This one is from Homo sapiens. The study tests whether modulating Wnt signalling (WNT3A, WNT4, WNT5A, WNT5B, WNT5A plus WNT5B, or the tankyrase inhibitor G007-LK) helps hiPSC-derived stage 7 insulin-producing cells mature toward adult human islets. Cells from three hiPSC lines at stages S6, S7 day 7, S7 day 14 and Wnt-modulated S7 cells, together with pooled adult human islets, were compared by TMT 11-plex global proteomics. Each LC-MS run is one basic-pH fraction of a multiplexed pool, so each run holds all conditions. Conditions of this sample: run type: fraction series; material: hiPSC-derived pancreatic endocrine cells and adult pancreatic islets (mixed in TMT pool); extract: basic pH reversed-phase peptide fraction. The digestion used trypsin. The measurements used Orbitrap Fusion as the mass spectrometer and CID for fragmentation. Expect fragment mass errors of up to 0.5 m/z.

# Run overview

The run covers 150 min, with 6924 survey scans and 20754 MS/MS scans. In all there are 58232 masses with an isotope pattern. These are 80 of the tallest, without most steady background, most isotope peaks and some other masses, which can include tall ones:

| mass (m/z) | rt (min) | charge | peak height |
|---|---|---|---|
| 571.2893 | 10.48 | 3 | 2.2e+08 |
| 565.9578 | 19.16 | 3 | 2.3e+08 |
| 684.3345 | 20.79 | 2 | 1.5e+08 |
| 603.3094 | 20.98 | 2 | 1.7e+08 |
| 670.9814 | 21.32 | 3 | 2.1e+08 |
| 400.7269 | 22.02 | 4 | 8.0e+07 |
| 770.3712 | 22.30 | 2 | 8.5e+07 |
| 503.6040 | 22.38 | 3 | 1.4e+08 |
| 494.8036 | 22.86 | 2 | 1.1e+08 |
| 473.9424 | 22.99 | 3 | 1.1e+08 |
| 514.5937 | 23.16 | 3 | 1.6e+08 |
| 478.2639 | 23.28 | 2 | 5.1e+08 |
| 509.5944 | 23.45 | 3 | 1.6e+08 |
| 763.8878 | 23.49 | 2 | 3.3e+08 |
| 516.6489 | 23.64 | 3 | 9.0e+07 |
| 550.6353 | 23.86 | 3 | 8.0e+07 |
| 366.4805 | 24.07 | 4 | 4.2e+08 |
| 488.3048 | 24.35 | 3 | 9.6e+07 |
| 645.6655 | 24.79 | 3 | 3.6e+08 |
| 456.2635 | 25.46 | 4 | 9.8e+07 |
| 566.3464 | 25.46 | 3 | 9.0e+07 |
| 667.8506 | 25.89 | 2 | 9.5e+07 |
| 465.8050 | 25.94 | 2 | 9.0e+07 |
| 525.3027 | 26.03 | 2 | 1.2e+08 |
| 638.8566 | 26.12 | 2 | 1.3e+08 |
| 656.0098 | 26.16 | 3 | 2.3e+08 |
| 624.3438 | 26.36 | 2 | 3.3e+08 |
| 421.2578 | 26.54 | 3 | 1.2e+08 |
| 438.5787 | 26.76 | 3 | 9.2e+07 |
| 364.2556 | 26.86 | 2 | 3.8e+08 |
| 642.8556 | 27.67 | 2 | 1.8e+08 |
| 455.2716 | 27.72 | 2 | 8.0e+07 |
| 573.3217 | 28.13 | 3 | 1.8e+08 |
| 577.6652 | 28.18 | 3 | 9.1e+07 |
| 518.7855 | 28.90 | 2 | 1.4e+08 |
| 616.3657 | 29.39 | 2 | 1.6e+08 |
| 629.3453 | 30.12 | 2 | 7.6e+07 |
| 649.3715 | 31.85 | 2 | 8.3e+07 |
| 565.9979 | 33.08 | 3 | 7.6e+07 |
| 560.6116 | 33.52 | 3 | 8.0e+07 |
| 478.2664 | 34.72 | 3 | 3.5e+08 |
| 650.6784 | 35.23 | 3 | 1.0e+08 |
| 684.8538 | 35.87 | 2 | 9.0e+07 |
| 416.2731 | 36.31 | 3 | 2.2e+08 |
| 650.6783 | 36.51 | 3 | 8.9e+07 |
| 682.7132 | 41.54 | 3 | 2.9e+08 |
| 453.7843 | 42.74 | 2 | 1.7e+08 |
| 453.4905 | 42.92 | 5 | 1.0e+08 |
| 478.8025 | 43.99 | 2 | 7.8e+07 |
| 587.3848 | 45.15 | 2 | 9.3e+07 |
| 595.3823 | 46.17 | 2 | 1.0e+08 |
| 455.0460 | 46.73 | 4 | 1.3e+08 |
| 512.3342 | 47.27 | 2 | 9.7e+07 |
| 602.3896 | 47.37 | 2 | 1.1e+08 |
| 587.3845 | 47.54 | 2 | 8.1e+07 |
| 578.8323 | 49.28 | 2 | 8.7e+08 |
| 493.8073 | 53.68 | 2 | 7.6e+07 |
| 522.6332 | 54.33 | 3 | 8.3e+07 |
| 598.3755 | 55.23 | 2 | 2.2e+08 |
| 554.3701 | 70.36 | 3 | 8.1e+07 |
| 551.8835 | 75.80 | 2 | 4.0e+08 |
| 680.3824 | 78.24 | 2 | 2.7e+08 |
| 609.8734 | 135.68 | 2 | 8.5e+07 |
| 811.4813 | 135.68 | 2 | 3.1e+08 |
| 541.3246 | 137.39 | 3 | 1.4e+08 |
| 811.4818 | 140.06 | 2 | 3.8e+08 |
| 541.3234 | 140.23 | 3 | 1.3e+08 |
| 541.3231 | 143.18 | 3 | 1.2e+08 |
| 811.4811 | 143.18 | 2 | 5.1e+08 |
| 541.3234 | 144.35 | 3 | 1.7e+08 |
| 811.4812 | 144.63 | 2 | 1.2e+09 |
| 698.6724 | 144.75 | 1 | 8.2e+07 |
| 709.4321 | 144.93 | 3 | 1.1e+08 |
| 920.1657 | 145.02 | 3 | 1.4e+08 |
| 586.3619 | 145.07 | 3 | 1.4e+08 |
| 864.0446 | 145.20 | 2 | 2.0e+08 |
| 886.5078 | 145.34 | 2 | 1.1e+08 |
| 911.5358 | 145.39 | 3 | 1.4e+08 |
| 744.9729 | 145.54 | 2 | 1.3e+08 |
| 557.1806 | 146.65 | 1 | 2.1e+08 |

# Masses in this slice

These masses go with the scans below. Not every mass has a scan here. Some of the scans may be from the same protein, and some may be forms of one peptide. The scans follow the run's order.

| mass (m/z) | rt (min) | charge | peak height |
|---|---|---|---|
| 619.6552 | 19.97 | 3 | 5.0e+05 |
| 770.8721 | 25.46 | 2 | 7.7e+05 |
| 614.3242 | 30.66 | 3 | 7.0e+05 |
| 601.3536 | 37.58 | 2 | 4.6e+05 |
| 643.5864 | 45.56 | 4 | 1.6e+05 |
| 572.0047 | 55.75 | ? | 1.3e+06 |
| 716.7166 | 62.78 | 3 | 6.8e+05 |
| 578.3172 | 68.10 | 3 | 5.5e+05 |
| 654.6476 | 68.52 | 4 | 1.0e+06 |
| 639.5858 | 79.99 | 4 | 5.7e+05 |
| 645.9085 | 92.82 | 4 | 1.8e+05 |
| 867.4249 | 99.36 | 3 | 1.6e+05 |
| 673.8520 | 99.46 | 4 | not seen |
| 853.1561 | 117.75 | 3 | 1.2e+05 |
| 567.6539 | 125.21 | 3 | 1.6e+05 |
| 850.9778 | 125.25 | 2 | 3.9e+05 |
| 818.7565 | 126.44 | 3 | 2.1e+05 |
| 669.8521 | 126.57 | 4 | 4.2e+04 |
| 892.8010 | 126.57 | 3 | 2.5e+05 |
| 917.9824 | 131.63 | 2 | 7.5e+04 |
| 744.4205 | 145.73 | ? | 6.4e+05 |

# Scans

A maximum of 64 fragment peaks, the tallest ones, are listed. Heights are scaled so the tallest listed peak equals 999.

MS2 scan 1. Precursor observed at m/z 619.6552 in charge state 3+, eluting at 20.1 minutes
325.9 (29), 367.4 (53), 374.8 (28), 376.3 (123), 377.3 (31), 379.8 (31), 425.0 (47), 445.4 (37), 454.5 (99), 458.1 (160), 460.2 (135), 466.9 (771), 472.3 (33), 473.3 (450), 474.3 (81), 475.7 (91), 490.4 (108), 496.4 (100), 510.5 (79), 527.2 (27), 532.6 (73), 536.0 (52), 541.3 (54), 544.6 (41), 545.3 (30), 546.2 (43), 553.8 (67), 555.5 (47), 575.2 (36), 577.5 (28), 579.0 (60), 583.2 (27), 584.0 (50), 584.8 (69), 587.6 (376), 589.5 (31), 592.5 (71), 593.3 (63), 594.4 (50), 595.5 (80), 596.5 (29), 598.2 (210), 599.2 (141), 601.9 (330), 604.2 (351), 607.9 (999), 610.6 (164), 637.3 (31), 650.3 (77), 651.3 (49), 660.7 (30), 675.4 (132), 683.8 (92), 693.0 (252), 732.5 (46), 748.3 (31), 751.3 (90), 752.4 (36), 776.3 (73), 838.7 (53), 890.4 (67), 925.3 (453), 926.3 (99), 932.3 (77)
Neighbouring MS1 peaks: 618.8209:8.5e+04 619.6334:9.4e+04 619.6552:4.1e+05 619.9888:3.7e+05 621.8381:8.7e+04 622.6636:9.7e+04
Hits:
- (+229.16)-VTSSM(+15.99)SSPSM(+15.99)QPK(+229.16)	99%
Labelled peaks:
| m/z | ion |
|---|---|
| 376.3 | y1 |
| 377.3 | y1+i |
| 466.9 | y6^2 |
| 473.3 | y2 |
| 474.3 | y2+i |
| 553.8 | y8^2 |
| 604.2 | b4 |
| 683.8 | b11-H2O^2 |
| 693.0 | b11^2 |
| 748.3 | y4 |
| 751.3 | b5 |
| 752.4 | b5+i |
| 925.3 | b7 |
| 926.3 | b7+i |

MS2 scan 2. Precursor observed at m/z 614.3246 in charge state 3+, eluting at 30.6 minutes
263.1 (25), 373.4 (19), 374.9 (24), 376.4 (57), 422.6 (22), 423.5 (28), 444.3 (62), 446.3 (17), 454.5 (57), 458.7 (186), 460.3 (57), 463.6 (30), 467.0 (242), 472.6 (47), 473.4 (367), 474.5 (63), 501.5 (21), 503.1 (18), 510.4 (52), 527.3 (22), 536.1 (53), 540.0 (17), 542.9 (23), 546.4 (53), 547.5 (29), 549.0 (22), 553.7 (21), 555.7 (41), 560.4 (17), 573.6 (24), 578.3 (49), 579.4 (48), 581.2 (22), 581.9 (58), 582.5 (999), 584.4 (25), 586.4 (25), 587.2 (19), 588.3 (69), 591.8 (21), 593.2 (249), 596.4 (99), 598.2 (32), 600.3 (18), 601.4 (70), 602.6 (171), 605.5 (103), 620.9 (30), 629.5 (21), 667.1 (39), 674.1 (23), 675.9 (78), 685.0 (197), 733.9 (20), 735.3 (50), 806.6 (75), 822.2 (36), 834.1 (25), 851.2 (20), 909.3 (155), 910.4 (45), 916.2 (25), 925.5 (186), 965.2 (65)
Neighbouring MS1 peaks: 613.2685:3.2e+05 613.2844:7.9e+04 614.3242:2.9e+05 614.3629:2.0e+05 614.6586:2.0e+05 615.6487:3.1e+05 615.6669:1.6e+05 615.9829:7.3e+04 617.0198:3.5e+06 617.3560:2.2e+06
Relative to scan 1, this peptide measures about 15.99 Da lighter. Recurring here: that scan's y1, y2 and y6^2. Shifted by that mass, divided by the ion's charge: scan 1's b5 to 735.3, b7 to 909.3, b11^2 to 685.0.
Hits:
- (+229.16)-VTSSMSSPSM(+15.99)QPK(+229.16)	98%
Labelled peaks:
| m/z | ion |
|---|---|
| 376.4 | y1 |
| 467.0 | y6^2 |
| 473.4 | y2 |
| 474.5 | y2+i |
| 510.4 | y7^2 |
| 586.4 | b4-H2O |
| 601.4 | y3 |
| 685.0 | b11^2 |
| 735.3 | b5 |
| 909.3 | b7 |
| 910.4 | b7+i |

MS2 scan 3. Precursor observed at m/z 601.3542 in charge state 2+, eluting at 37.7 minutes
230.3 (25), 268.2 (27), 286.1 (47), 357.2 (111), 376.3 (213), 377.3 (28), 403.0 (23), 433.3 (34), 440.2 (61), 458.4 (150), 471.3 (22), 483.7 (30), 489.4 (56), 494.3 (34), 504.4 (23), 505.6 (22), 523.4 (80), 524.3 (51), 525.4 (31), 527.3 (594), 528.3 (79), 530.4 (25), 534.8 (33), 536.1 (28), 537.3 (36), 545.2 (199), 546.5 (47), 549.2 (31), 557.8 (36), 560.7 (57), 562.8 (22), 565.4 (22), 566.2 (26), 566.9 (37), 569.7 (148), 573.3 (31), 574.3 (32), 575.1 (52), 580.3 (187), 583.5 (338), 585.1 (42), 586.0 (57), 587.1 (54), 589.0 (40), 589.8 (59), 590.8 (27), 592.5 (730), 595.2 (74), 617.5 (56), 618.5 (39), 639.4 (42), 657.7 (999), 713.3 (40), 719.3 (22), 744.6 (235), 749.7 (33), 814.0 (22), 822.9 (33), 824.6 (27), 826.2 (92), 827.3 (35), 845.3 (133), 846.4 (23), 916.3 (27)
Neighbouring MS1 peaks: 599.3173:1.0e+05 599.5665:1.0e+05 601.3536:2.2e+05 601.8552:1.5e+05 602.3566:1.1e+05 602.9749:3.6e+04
Hits:
- (+42.01)-ATAATSPALK(+229.16)	99%
Labelled peaks:
| m/z | ion |
|---|---|
| 268.2 | b3-H2O |
| 286.1 | b3 |
| 357.2 | b4 |
| 376.3 | y1 |
| 377.3 | y1+i |
| 440.2 | b5-H2O |
| 458.4 | b5 |
| 489.4 | y2 |
| 527.3 | b6-H2O |
| 528.3 | b6-H2O+i |
| 545.2 | b6 or y9^2 |
| 592.5 | prec-H2O^2 |
| 657.7 | y4 |
| 713.3 | b8 |
| 744.6 | y5 |
| 826.2 | b9 |
| 827.3 | b9+i |
| 845.3 | y6 |
| 846.4 | y6+i |

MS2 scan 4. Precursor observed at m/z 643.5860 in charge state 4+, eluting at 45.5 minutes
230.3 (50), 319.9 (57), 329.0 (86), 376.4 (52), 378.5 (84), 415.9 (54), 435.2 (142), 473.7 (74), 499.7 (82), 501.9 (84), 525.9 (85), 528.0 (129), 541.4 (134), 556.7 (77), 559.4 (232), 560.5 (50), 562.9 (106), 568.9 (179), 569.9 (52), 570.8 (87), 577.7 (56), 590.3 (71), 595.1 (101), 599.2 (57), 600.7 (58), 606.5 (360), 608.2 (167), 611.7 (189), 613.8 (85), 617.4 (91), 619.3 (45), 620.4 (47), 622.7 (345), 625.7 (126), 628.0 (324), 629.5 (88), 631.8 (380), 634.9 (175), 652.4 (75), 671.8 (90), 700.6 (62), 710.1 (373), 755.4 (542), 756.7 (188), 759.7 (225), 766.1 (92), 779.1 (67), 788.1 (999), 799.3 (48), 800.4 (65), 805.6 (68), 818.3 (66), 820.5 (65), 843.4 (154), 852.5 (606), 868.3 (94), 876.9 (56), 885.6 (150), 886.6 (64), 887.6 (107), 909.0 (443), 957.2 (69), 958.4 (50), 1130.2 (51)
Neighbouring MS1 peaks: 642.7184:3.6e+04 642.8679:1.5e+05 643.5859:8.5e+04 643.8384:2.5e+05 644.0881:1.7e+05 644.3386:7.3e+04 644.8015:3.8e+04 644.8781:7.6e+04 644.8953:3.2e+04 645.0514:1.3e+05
Hits:
- (+229.16)-QGGSPVIEGVDDAK(+229.16)EM(+15.99)AHTR	99%
Labelled peaks:
| m/z | ion |
|---|---|
| 473.7 | y10^3 |
| 525.9 | y12^3 |
| 528.0 | b9^2 |
| 541.4 | b4-H2O |
| 559.4 | b4 |
| 560.5 | b4+i |
| 595.1 | y8^2 |
| 606.5 | y14^3 |
| 634.9 | b11^2 |
| 652.4 | y9^2 |
| 671.8 | y16^3 |
| 710.1 | y10^2 |
| 755.4 | b6 |
| 759.7 | y11^2 |
| 779.1 | y12-H2O^2 |
| 788.1 | y12^2 |
| 843.4 | y13-H2O^2 |
| 852.5 | y13^2 |
| 909.0 | y14^2 |
| 958.4 | y15^2 |

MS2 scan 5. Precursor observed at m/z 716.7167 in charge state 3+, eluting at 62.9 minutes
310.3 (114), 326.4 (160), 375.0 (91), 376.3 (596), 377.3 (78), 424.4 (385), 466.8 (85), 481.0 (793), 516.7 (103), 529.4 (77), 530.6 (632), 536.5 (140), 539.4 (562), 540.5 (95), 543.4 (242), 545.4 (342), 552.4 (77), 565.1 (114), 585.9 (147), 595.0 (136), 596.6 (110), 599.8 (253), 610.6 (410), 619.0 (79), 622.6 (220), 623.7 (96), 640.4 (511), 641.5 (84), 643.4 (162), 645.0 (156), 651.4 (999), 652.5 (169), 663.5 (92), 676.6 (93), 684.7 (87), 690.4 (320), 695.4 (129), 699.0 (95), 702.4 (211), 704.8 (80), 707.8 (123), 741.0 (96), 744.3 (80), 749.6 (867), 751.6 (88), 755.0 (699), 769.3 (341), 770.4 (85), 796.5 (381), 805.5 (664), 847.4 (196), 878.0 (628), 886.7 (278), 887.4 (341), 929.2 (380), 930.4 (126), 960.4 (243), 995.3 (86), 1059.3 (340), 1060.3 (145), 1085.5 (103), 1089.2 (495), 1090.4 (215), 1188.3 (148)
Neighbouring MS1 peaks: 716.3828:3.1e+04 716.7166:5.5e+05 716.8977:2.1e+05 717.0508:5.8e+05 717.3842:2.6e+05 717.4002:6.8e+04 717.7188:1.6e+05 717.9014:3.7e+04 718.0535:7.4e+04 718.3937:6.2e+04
Hits:
- (+229.16)-AHNVPVLVC(+57.02)C(+57.02)ETYK(+229.16)	99%
Labelled peaks:
| m/z | ion |
|---|---|
| 326.4 | b4^2 |
| 376.3 | y1 |
| 377.3 | y1+i |
| 424.4 | b6^2 |
| 481.0 | b7^2 |
| 530.6 | b8^2 |
| 539.4 | y2 |
| 540.5 | y2+i |
| 545.4 | y6^2 |
| 552.4 | b3 |
| 595.0 | y7^2 |
| 610.6 | b9^2 |
| 640.4 | y3 |
| 641.5 | y3+i |
| 651.4 | y8^2 or b4 |
| 690.4 | b10^2 |
| 749.6 | y10^2 |
| 755.0 | b11^2 |
| 769.3 | y4 |
| 770.4 | y4+i |
| 796.5 | b12-H2O^2 |
| 805.5 | b12^2 |
| 847.4 | b6 |
| 878.0 | b13-H2O^2 |
| 886.7 | b13^2 |
| 929.2 | y5 |
| 930.4 | y5+i |
| 960.4 | b7 |
| 1089.2 | y6 |
| 1188.3 | y7 |

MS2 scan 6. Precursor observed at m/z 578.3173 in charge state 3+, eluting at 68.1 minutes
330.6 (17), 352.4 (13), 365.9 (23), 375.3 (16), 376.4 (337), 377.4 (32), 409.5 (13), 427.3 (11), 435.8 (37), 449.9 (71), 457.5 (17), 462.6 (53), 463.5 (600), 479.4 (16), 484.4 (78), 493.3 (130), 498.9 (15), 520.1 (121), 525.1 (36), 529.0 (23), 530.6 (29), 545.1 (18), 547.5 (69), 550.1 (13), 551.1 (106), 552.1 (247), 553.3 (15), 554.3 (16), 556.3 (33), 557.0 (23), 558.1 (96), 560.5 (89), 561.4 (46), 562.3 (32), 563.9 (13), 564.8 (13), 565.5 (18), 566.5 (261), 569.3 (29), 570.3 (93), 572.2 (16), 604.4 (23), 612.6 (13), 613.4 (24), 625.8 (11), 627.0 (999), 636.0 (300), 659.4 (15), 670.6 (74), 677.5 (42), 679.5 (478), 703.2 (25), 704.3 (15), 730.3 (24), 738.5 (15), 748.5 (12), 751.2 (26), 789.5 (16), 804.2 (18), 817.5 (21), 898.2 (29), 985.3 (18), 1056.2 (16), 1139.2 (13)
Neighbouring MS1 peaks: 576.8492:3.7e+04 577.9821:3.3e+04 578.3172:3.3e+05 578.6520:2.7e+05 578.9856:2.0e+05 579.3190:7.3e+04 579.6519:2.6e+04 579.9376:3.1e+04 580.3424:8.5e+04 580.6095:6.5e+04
Hits:
- (+229.16)-QVM(+15.99)M(+15.99)FSATLSK(+229.16)	99%
Labelled peaks:
| m/z | ion |
|---|---|
| 365.9 | y5-H2O^2 |
| 376.4 | y1 |
| 377.4 | y1+i |
| 449.9 | b5^2 |
| 463.5 | y2 |
| 484.4 | b6-H2O^2 |
| 493.3 | b6^2 |
| 520.1 | b7-H2O^2 |
| 529.0 | b7^2 |
| 556.3 | y8-H2O^2 |
| 570.3 | b8-H2O^2 |
| 604.4 | b3 |
| 627.0 | b9-H2O^2 |
| 636.0 | b9^2 |
| 670.6 | b10-H2O^2 |
| 677.5 | y4 |
| 679.5 | b10^2 |
| 751.2 | b4 |
| 817.5 | y6-H2O |

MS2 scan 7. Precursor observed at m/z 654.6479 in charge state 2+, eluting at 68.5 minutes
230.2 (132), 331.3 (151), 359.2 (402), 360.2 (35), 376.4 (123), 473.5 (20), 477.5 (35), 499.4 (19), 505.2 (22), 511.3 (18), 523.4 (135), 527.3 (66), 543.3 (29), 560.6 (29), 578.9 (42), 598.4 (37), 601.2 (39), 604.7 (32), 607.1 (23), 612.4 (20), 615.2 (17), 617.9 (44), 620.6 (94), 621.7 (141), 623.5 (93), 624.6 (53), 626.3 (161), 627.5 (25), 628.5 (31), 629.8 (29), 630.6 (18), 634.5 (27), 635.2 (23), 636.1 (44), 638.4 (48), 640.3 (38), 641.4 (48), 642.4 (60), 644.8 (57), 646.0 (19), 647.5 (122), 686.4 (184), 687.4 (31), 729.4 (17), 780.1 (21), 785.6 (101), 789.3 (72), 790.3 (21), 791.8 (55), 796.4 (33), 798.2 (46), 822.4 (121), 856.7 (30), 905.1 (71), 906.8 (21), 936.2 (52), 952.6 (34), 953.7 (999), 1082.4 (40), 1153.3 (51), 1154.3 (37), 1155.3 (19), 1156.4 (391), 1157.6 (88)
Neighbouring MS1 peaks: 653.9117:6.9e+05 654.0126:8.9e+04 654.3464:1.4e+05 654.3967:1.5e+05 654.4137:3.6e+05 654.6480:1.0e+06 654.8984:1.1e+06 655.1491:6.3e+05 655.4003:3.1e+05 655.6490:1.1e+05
Hits: unidentified

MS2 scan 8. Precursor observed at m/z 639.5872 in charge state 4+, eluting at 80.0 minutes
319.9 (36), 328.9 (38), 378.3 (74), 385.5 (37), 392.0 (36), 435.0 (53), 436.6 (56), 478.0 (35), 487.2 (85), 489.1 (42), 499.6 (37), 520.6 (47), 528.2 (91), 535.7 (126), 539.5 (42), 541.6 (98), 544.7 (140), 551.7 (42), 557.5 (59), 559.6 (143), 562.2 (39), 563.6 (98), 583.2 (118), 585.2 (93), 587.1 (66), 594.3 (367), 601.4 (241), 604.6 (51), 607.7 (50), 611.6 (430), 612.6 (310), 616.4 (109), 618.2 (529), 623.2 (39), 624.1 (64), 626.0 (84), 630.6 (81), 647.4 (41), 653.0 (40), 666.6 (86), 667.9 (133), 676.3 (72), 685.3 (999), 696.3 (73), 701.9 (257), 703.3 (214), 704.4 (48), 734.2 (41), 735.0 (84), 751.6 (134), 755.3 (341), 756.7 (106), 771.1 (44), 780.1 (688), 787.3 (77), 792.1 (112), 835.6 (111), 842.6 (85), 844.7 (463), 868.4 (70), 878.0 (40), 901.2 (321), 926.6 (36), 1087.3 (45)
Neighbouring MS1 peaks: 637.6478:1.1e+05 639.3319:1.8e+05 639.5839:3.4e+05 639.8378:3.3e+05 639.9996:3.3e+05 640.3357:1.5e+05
Against scan 4, this peptide measures about 16.00 Da lighter. Recurring here: that scan's b6. Moved by the same mass, divided by the ion's charge: that scan's y10^2 to 701.9, y11^2 to 751.6, y12^2 to 780.1, y13^2 to 844.7, y14^2 to 901.2.
Hits:
- (+229.16)-QGGSPVIEGVDDAK(+229.16)EMAHTR	90%
Labelled peaks:
| m/z | ion |
|---|---|
| 563.6 | y13^3 |
| 626.0 | b11-H2O^2 |
| 666.6 | y16^3 |
| 701.9 | y10^2 |
| 751.6 | y11^2 |
| 755.3 | b6 |
| 780.1 | y12^2 |
| 835.6 | y13-H2O^2 |
| 844.7 | y13^2 |
| 868.4 | b7 |
| 901.2 | y14^2 |

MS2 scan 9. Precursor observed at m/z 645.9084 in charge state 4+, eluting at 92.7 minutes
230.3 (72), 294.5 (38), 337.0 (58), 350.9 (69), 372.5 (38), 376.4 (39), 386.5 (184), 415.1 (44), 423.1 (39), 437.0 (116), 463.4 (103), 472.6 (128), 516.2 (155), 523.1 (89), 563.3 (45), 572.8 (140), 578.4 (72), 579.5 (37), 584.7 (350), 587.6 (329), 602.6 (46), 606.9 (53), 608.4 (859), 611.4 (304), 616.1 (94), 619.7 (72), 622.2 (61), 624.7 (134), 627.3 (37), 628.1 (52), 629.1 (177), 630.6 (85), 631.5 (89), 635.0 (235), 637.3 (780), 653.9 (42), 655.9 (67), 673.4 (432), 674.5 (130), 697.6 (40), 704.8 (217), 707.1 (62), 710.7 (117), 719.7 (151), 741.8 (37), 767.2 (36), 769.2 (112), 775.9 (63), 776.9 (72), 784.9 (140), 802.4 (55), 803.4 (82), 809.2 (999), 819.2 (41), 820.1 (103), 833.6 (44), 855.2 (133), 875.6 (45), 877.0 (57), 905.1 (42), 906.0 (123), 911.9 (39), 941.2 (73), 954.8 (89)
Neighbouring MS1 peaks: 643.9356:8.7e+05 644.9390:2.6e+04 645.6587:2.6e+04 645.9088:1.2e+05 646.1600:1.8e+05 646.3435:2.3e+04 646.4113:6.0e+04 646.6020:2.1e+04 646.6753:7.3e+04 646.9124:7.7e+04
Hits:
- (+229.16)-K(+229.16)LATATETYIK(+229.16)PISK(+229.16)	99%
Labelled peaks:
| m/z | ion |
|---|---|
| 350.9 | b2^2 |
| 376.4 | y1 |
| 386.5 | b3^2 |
| 437.0 | b4^2 |
| 463.4 | y2 |
| 472.6 | b5^2 |
| 516.2 | y5^2 |
| 523.1 | b6^2 |
| 572.8 | y6^2 |
| 587.6 | b7^2 or b1 |
| 629.1 | b8-H2O^2 |
| 653.9 | y7^2 |
| 673.4 | y4 |
| 674.5 | y4+i |
| 704.8 | y8^2 |
| 710.7 | b9-H2O^2 |
| 719.7 | b9^2 |
| 769.2 | y9^2 |
| 855.2 | y11^2 |
| 906.0 | y12^2 |
| 941.2 | y13^2 |
| 954.8 | b11^2 |

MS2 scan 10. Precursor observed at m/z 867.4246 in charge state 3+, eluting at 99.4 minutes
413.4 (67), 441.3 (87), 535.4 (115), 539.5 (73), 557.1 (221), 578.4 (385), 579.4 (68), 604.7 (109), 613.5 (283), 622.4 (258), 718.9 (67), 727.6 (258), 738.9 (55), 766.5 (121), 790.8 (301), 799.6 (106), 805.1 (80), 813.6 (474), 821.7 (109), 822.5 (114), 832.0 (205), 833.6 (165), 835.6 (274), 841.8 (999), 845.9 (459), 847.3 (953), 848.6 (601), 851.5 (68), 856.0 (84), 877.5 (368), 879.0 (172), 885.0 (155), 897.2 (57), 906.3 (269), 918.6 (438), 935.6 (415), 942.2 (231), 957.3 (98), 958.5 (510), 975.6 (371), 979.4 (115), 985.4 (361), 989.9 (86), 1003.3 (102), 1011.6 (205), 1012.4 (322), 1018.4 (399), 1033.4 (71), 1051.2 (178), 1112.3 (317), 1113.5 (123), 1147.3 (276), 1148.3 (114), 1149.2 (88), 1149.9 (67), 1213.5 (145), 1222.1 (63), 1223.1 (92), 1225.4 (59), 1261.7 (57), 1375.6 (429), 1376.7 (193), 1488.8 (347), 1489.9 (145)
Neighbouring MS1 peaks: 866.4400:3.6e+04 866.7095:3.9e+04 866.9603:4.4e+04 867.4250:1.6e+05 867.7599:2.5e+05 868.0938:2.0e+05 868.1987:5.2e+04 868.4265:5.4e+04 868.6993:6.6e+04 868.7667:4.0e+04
Hits:
- (+229.16)-SAFSPESPDLDLHQGPDFQGAR	99%
Labelled peaks:
| m/z | ion |
|---|---|
| 413.4 | y4-H2O |
| 535.4 | b3 |
| 557.1 | y10^2 |
| 578.4 | y5 |
| 579.4 | y5+i |
| 613.5 | y11^2 |
| 622.4 | b4 |
| 727.6 | y13^2 |
| 790.8 | y7 |
| 813.6 | b13^2 |
| 833.6 | y15^2 |
| 847.3 | y8 |
| 848.6 | b6 |
| 897.2 | b15-H2O^2 |
| 906.3 | b15^2 |
| 935.6 | b7 |
| 975.6 | y9 |
| 989.9 | y18^2 |
| 1003.3 | b17-H2O^2 |
| 1012.4 | b17^2 |
| 1033.4 | y19^2 |
| 1213.5 | b21^2 |
| 1375.6 | b11 |
| 1376.7 | b11+i |
| 1488.8 | b12 |
| 1489.9 | b12+i |

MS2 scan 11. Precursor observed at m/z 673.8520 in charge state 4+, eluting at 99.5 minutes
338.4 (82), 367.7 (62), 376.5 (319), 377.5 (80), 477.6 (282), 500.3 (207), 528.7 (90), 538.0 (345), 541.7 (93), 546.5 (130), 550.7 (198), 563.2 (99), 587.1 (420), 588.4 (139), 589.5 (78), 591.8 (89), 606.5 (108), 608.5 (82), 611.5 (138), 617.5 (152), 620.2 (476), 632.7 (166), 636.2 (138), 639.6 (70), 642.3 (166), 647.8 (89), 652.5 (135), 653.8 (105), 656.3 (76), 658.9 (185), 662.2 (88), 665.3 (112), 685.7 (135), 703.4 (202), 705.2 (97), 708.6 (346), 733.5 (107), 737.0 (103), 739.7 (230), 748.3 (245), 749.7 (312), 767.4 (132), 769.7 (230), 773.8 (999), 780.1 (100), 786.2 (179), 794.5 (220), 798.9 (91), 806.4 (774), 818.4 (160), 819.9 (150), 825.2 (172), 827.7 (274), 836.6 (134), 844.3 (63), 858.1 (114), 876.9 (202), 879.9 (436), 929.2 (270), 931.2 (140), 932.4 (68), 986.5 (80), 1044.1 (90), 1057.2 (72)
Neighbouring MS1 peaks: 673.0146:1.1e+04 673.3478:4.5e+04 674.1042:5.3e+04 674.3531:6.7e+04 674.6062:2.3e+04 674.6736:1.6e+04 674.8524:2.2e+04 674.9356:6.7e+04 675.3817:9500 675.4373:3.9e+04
Hits:
- (+229.16)-K(+229.16)FM(+15.99)QDPM(+15.99)EIFVDDETK(+229.16)	99%
Labelled peaks:
| m/z | ion |
|---|---|
| 367.7 | b2^2 |
| 376.5 | y1 |
| 377.5 | y1+i |
| 477.6 | y2 |
| 563.2 | b5^2 |
| 606.5 | y3 |
| 611.5 | b6^2 |
| 749.7 | b8^2 |
| 806.4 | b9^2 |
| 836.6 | y5 |
| 879.9 | b10^2 |
| 929.2 | b11^2 |
| 1044.1 | b13^2 |

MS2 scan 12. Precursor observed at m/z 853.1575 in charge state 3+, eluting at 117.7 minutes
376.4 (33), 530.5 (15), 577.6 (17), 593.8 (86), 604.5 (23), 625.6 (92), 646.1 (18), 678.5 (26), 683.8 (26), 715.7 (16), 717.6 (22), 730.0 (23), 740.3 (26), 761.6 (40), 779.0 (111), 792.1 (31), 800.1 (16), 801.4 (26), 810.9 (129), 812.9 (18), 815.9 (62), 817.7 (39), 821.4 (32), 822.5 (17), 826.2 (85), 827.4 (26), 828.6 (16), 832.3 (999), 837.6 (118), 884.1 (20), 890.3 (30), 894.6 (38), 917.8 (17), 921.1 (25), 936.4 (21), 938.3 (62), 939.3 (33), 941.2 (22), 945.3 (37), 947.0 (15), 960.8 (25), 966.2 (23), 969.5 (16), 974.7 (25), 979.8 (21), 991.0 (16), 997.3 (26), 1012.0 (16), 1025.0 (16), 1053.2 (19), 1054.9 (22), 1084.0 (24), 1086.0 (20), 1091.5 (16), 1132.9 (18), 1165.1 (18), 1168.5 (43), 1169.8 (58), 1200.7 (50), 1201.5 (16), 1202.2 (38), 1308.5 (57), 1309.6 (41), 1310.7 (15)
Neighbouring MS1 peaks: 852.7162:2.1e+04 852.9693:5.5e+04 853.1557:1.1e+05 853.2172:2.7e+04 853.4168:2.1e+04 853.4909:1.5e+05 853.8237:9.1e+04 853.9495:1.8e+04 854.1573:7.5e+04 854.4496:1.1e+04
Hits:
- (+229.16)-SM(+15.99)TTILK(+229.16)PSADFLTSNK(+229.16)	99%
Labelled peaks:
| m/z | ion |
|---|---|
| 593.8 | y12^3 |
| 625.6 | b7^2 or y13-H2O^3 |
| 779.0 | b5 |
| 810.9 | b11^2 |
| 938.3 | y6 |
| 939.3 | y6+i |
| 1308.5 | y10 |
| 1309.6 | y10+i |

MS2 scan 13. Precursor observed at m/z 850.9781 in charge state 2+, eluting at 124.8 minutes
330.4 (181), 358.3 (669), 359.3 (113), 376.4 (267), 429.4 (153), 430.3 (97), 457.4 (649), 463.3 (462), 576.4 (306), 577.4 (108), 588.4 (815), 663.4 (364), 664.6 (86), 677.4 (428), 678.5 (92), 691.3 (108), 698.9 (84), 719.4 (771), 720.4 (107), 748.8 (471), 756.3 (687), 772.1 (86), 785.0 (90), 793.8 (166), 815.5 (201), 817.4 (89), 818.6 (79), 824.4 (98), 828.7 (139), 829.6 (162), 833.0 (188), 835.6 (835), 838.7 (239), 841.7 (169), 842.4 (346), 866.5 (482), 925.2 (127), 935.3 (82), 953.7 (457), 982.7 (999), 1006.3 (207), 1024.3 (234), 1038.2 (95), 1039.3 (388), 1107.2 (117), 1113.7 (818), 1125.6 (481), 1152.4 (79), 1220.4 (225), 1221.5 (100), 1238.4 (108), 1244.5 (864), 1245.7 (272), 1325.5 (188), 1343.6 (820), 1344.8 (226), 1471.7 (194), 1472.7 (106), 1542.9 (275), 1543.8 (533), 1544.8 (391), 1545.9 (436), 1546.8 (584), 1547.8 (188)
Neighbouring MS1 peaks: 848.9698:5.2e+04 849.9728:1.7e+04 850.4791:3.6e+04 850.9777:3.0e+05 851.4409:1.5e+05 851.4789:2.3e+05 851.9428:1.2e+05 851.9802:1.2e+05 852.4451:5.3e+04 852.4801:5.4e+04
Relative to scan 6, this peptide measures about 31.99 Da lighter. Recurring here: that scan's y1, y2 and y4. Shifted by that mass: scan 6's b4 to 719.4.
Hits:
- (+229.16)-QVMMFSATLSK(+229.16)	99%
Labelled peaks:
| m/z | ion |
|---|---|
| 330.4 | a1 |
| 358.3 | b1 |
| 376.4 | y1 |
| 429.4 | a2 |
| 457.4 | b2 |
| 463.3 | y2 |
| 576.4 | y3 |
| 577.4 | y3+i |
| 588.4 | b3 |
| 677.4 | y4 |
| 678.5 | y4+i |
| 719.4 | b4 |
| 720.4 | b4+i |
| 835.6 | y6 |
| 842.4 | prec-H2O^2 |
| 866.5 | b5 |
| 982.7 | y7 |
| 1113.7 | y8 |
| 1125.6 | b8 |
| 1343.6 | y10 |

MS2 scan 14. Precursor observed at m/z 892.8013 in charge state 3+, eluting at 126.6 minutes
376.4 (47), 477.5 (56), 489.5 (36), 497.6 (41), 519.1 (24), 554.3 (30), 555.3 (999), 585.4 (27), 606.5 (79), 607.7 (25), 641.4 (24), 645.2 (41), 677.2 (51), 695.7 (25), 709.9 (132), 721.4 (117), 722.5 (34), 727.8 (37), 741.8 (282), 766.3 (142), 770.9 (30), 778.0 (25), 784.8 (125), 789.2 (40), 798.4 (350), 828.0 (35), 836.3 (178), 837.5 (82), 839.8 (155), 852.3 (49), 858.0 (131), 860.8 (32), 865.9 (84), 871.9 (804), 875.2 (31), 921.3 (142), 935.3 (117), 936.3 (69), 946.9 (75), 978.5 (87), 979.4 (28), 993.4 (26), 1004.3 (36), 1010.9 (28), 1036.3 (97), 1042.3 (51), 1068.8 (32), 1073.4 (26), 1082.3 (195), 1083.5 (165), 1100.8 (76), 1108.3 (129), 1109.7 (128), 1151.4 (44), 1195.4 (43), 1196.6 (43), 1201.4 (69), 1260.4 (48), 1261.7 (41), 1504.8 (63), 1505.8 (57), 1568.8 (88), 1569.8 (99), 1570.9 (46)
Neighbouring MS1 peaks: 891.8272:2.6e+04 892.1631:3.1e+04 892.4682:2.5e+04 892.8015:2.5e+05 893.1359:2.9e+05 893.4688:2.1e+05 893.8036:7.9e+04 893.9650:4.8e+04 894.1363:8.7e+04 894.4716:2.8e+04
Against scan 11, this peptide measures about 16.00 Da lighter. The peaks in common include scan 11's y1, y2, y3 and y5. Shifted by that mass, divided by the ion's charge: scan 11's b8^2 to 741.8, b9^2 to 798.4, b10^2 to 871.9, b11^2 to 921.3, b13^2 to 1036.3.
Hits:
- (+229.16)-K(+229.16)FMQDPM(+15.99)EIFVDDETK(+229.16)	99%
Labelled peaks:
| m/z | ion |
|---|---|
| 376.4 | y1 |
| 477.5 | y2 |
| 606.5 | y3 |
| 721.4 | y4 |
| 722.5 | y4+i |
| 741.8 | b8^2 |
| 784.8 | y11^2 |
| 798.4 | b9^2 |
| 836.3 | y5 |
| 871.9 | b10^2 |
| 921.3 | b11^2 |
| 935.3 | y6 |
| 936.3 | y6+i |
| 978.5 | b12^2 |
| 993.4 | b4 |
| 1036.3 | b13^2 |
| 1082.3 | y7 |
| 1568.8 | y11 |
| 1569.8 | y11+i |

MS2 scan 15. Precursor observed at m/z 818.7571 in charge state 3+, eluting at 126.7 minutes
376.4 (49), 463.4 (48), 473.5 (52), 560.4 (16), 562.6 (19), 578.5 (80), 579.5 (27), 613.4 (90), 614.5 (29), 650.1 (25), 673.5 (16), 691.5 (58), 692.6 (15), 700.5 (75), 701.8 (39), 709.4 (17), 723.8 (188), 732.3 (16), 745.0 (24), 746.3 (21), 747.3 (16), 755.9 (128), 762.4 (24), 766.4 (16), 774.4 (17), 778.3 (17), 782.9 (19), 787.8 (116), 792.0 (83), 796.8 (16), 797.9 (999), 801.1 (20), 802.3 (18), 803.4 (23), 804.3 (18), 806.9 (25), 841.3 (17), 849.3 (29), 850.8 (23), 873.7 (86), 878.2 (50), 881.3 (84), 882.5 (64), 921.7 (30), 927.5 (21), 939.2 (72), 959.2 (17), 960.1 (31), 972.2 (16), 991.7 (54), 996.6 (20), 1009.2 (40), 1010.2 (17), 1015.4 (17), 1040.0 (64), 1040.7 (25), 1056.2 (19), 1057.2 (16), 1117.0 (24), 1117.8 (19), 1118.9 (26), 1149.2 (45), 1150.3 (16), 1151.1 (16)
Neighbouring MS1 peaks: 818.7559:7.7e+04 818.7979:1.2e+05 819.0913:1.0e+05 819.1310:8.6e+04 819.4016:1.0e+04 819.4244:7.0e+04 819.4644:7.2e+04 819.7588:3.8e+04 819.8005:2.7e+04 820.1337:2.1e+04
Hits:
- (+229.16)-AQAISPC(+57.02)VQNFC(+57.02)SALDSK(+229.16)	99%
Labelled peaks:
| m/z | ion |
|---|---|
| 376.4 | y1 |
| 463.4 | y2 |
| 578.5 | y3 |
| 579.5 | y3+i |
| 613.4 | b4 |
| 614.5 | b4+i |
| 650.1 | b10^2 |
| 691.5 | y4 |
| 692.6 | y4+i |
| 700.5 | b5 |
| 723.8 | b11^2 |
| 803.4 | b12^2 |
| 873.7 | b14-H2O^2 |
| 878.2 | y13^2 |
| 882.5 | b14^2 |
| 921.7 | y14^2 |
| 939.2 | b15^2 |

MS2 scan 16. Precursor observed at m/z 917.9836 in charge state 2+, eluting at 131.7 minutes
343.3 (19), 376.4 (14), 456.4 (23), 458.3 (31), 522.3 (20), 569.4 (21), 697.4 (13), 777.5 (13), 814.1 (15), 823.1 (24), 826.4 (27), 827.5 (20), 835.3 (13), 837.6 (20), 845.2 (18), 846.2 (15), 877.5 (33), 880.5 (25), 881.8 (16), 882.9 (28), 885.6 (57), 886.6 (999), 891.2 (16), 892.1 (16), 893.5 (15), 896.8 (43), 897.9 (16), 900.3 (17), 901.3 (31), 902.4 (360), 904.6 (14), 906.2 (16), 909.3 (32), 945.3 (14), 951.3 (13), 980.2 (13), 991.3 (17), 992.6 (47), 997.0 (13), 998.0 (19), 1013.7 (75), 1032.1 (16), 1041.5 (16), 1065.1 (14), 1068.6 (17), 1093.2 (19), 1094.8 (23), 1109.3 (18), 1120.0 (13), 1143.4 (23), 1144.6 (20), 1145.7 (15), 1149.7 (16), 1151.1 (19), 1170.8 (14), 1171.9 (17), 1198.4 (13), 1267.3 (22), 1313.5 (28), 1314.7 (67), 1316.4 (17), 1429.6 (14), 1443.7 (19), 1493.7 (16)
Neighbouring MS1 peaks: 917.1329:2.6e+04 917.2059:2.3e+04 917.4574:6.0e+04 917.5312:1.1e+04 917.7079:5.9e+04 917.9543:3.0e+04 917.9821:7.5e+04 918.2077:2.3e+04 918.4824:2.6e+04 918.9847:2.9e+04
Hits:
- (+229.16)-LLIQESVWDEAM(+15.99)R	90%
Labelled peaks:
| m/z | ion |
|---|---|
| 456.4 | b2 |
| 522.3 | y4 |
| 569.4 | b3 |
| 826.4 | b5 |
| 1313.5 | b9 |

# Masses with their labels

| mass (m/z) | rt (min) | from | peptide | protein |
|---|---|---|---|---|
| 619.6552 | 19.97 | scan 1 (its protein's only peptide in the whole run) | (+229.16)-VTSSM(+15.99)SSPSM(+15.99)QPK(+229.16) | PPFIA1 (rests on one peptide) |
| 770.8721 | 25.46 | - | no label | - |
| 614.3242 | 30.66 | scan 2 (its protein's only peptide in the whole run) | (+229.16)-VTSSMSSPSM(+15.99)QPK(+229.16) | PPFIA1 (rests on one peptide) |
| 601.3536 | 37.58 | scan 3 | (+42.01)-ATAATSPALK(+229.16) | COG1 |
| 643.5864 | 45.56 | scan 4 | (+229.16)-QGGSPVIEGVDDAK(+229.16)EM(+15.99)AHTR | MYO5A |
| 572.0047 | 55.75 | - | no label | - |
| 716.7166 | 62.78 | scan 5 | (+229.16)-AHNVPVLVC(+57.02)C(+57.02)ETYK(+229.16) | EIF2B4 |
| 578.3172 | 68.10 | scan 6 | (+229.16)-QVM(+15.99)M(+15.99)FSATLSK(+229.16) | DDX39B |
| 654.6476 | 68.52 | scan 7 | no label | - |
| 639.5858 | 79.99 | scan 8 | (+229.16)-QGGSPVIEGVDDAK(+229.16)EMAHTR | MYO5A |
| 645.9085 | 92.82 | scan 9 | (+229.16)-K(+229.16)LATATETYIK(+229.16)PISK(+229.16) | MYO5A |
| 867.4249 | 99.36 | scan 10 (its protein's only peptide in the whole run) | (+229.16)-SAFSPESPDLDLHQGPDFQGAR | PGGHG (rests on one peptide) |
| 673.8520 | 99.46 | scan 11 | (+229.16)-K(+229.16)FM(+15.99)QDPM(+15.99)EIFVDDETK(+229.16) | DDX39B |
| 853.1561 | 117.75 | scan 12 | (+229.16)-SM(+15.99)TTILK(+229.16)PSADFLTSNK(+229.16) | DOCK9 |
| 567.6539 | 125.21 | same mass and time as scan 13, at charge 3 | (+229.16)-QVMMFSATLSK(+229.16) | DDX39B |
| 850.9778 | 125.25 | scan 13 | (+229.16)-QVMMFSATLSK(+229.16) | DDX39B |
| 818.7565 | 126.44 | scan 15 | (+229.16)-AQAISPC(+57.02)VQNFC(+57.02)SALDSK(+229.16) | COG1 |
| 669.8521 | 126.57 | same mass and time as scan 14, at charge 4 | (+229.16)-K(+229.16)FMQDPM(+15.99)EIFVDDETK(+229.16) | DDX39B |
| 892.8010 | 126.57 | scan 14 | (+229.16)-K(+229.16)FMQDPM(+15.99)EIFVDDETK(+229.16) | DDX39B |
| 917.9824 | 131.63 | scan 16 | (+229.16)-LLIQESVWDEAM(+15.99)R | ALDH16A1 |
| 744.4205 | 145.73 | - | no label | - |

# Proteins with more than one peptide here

- Scans 3 and 15: 2 peptides of Conserved oligomeric Golgi complex subunit 1 (COG1, Q8WTW3). These scans cover residues 2-11 and 507-524 of its 980 residues.
- Scans 4, 8 and 9: 2 peptides of Unconventional myosin-Va (MYO5A, Q9Y4I1). These scans cover residues 290-309 and 379-393 of its 1855 residues.
- Scans 6, 11, 13 and 14: 2 peptides of Spliceosome RNA helicase DDX39B (DDX39B, Q13838). These scans cover residues 223-233 and 241-256 of its 428 residues.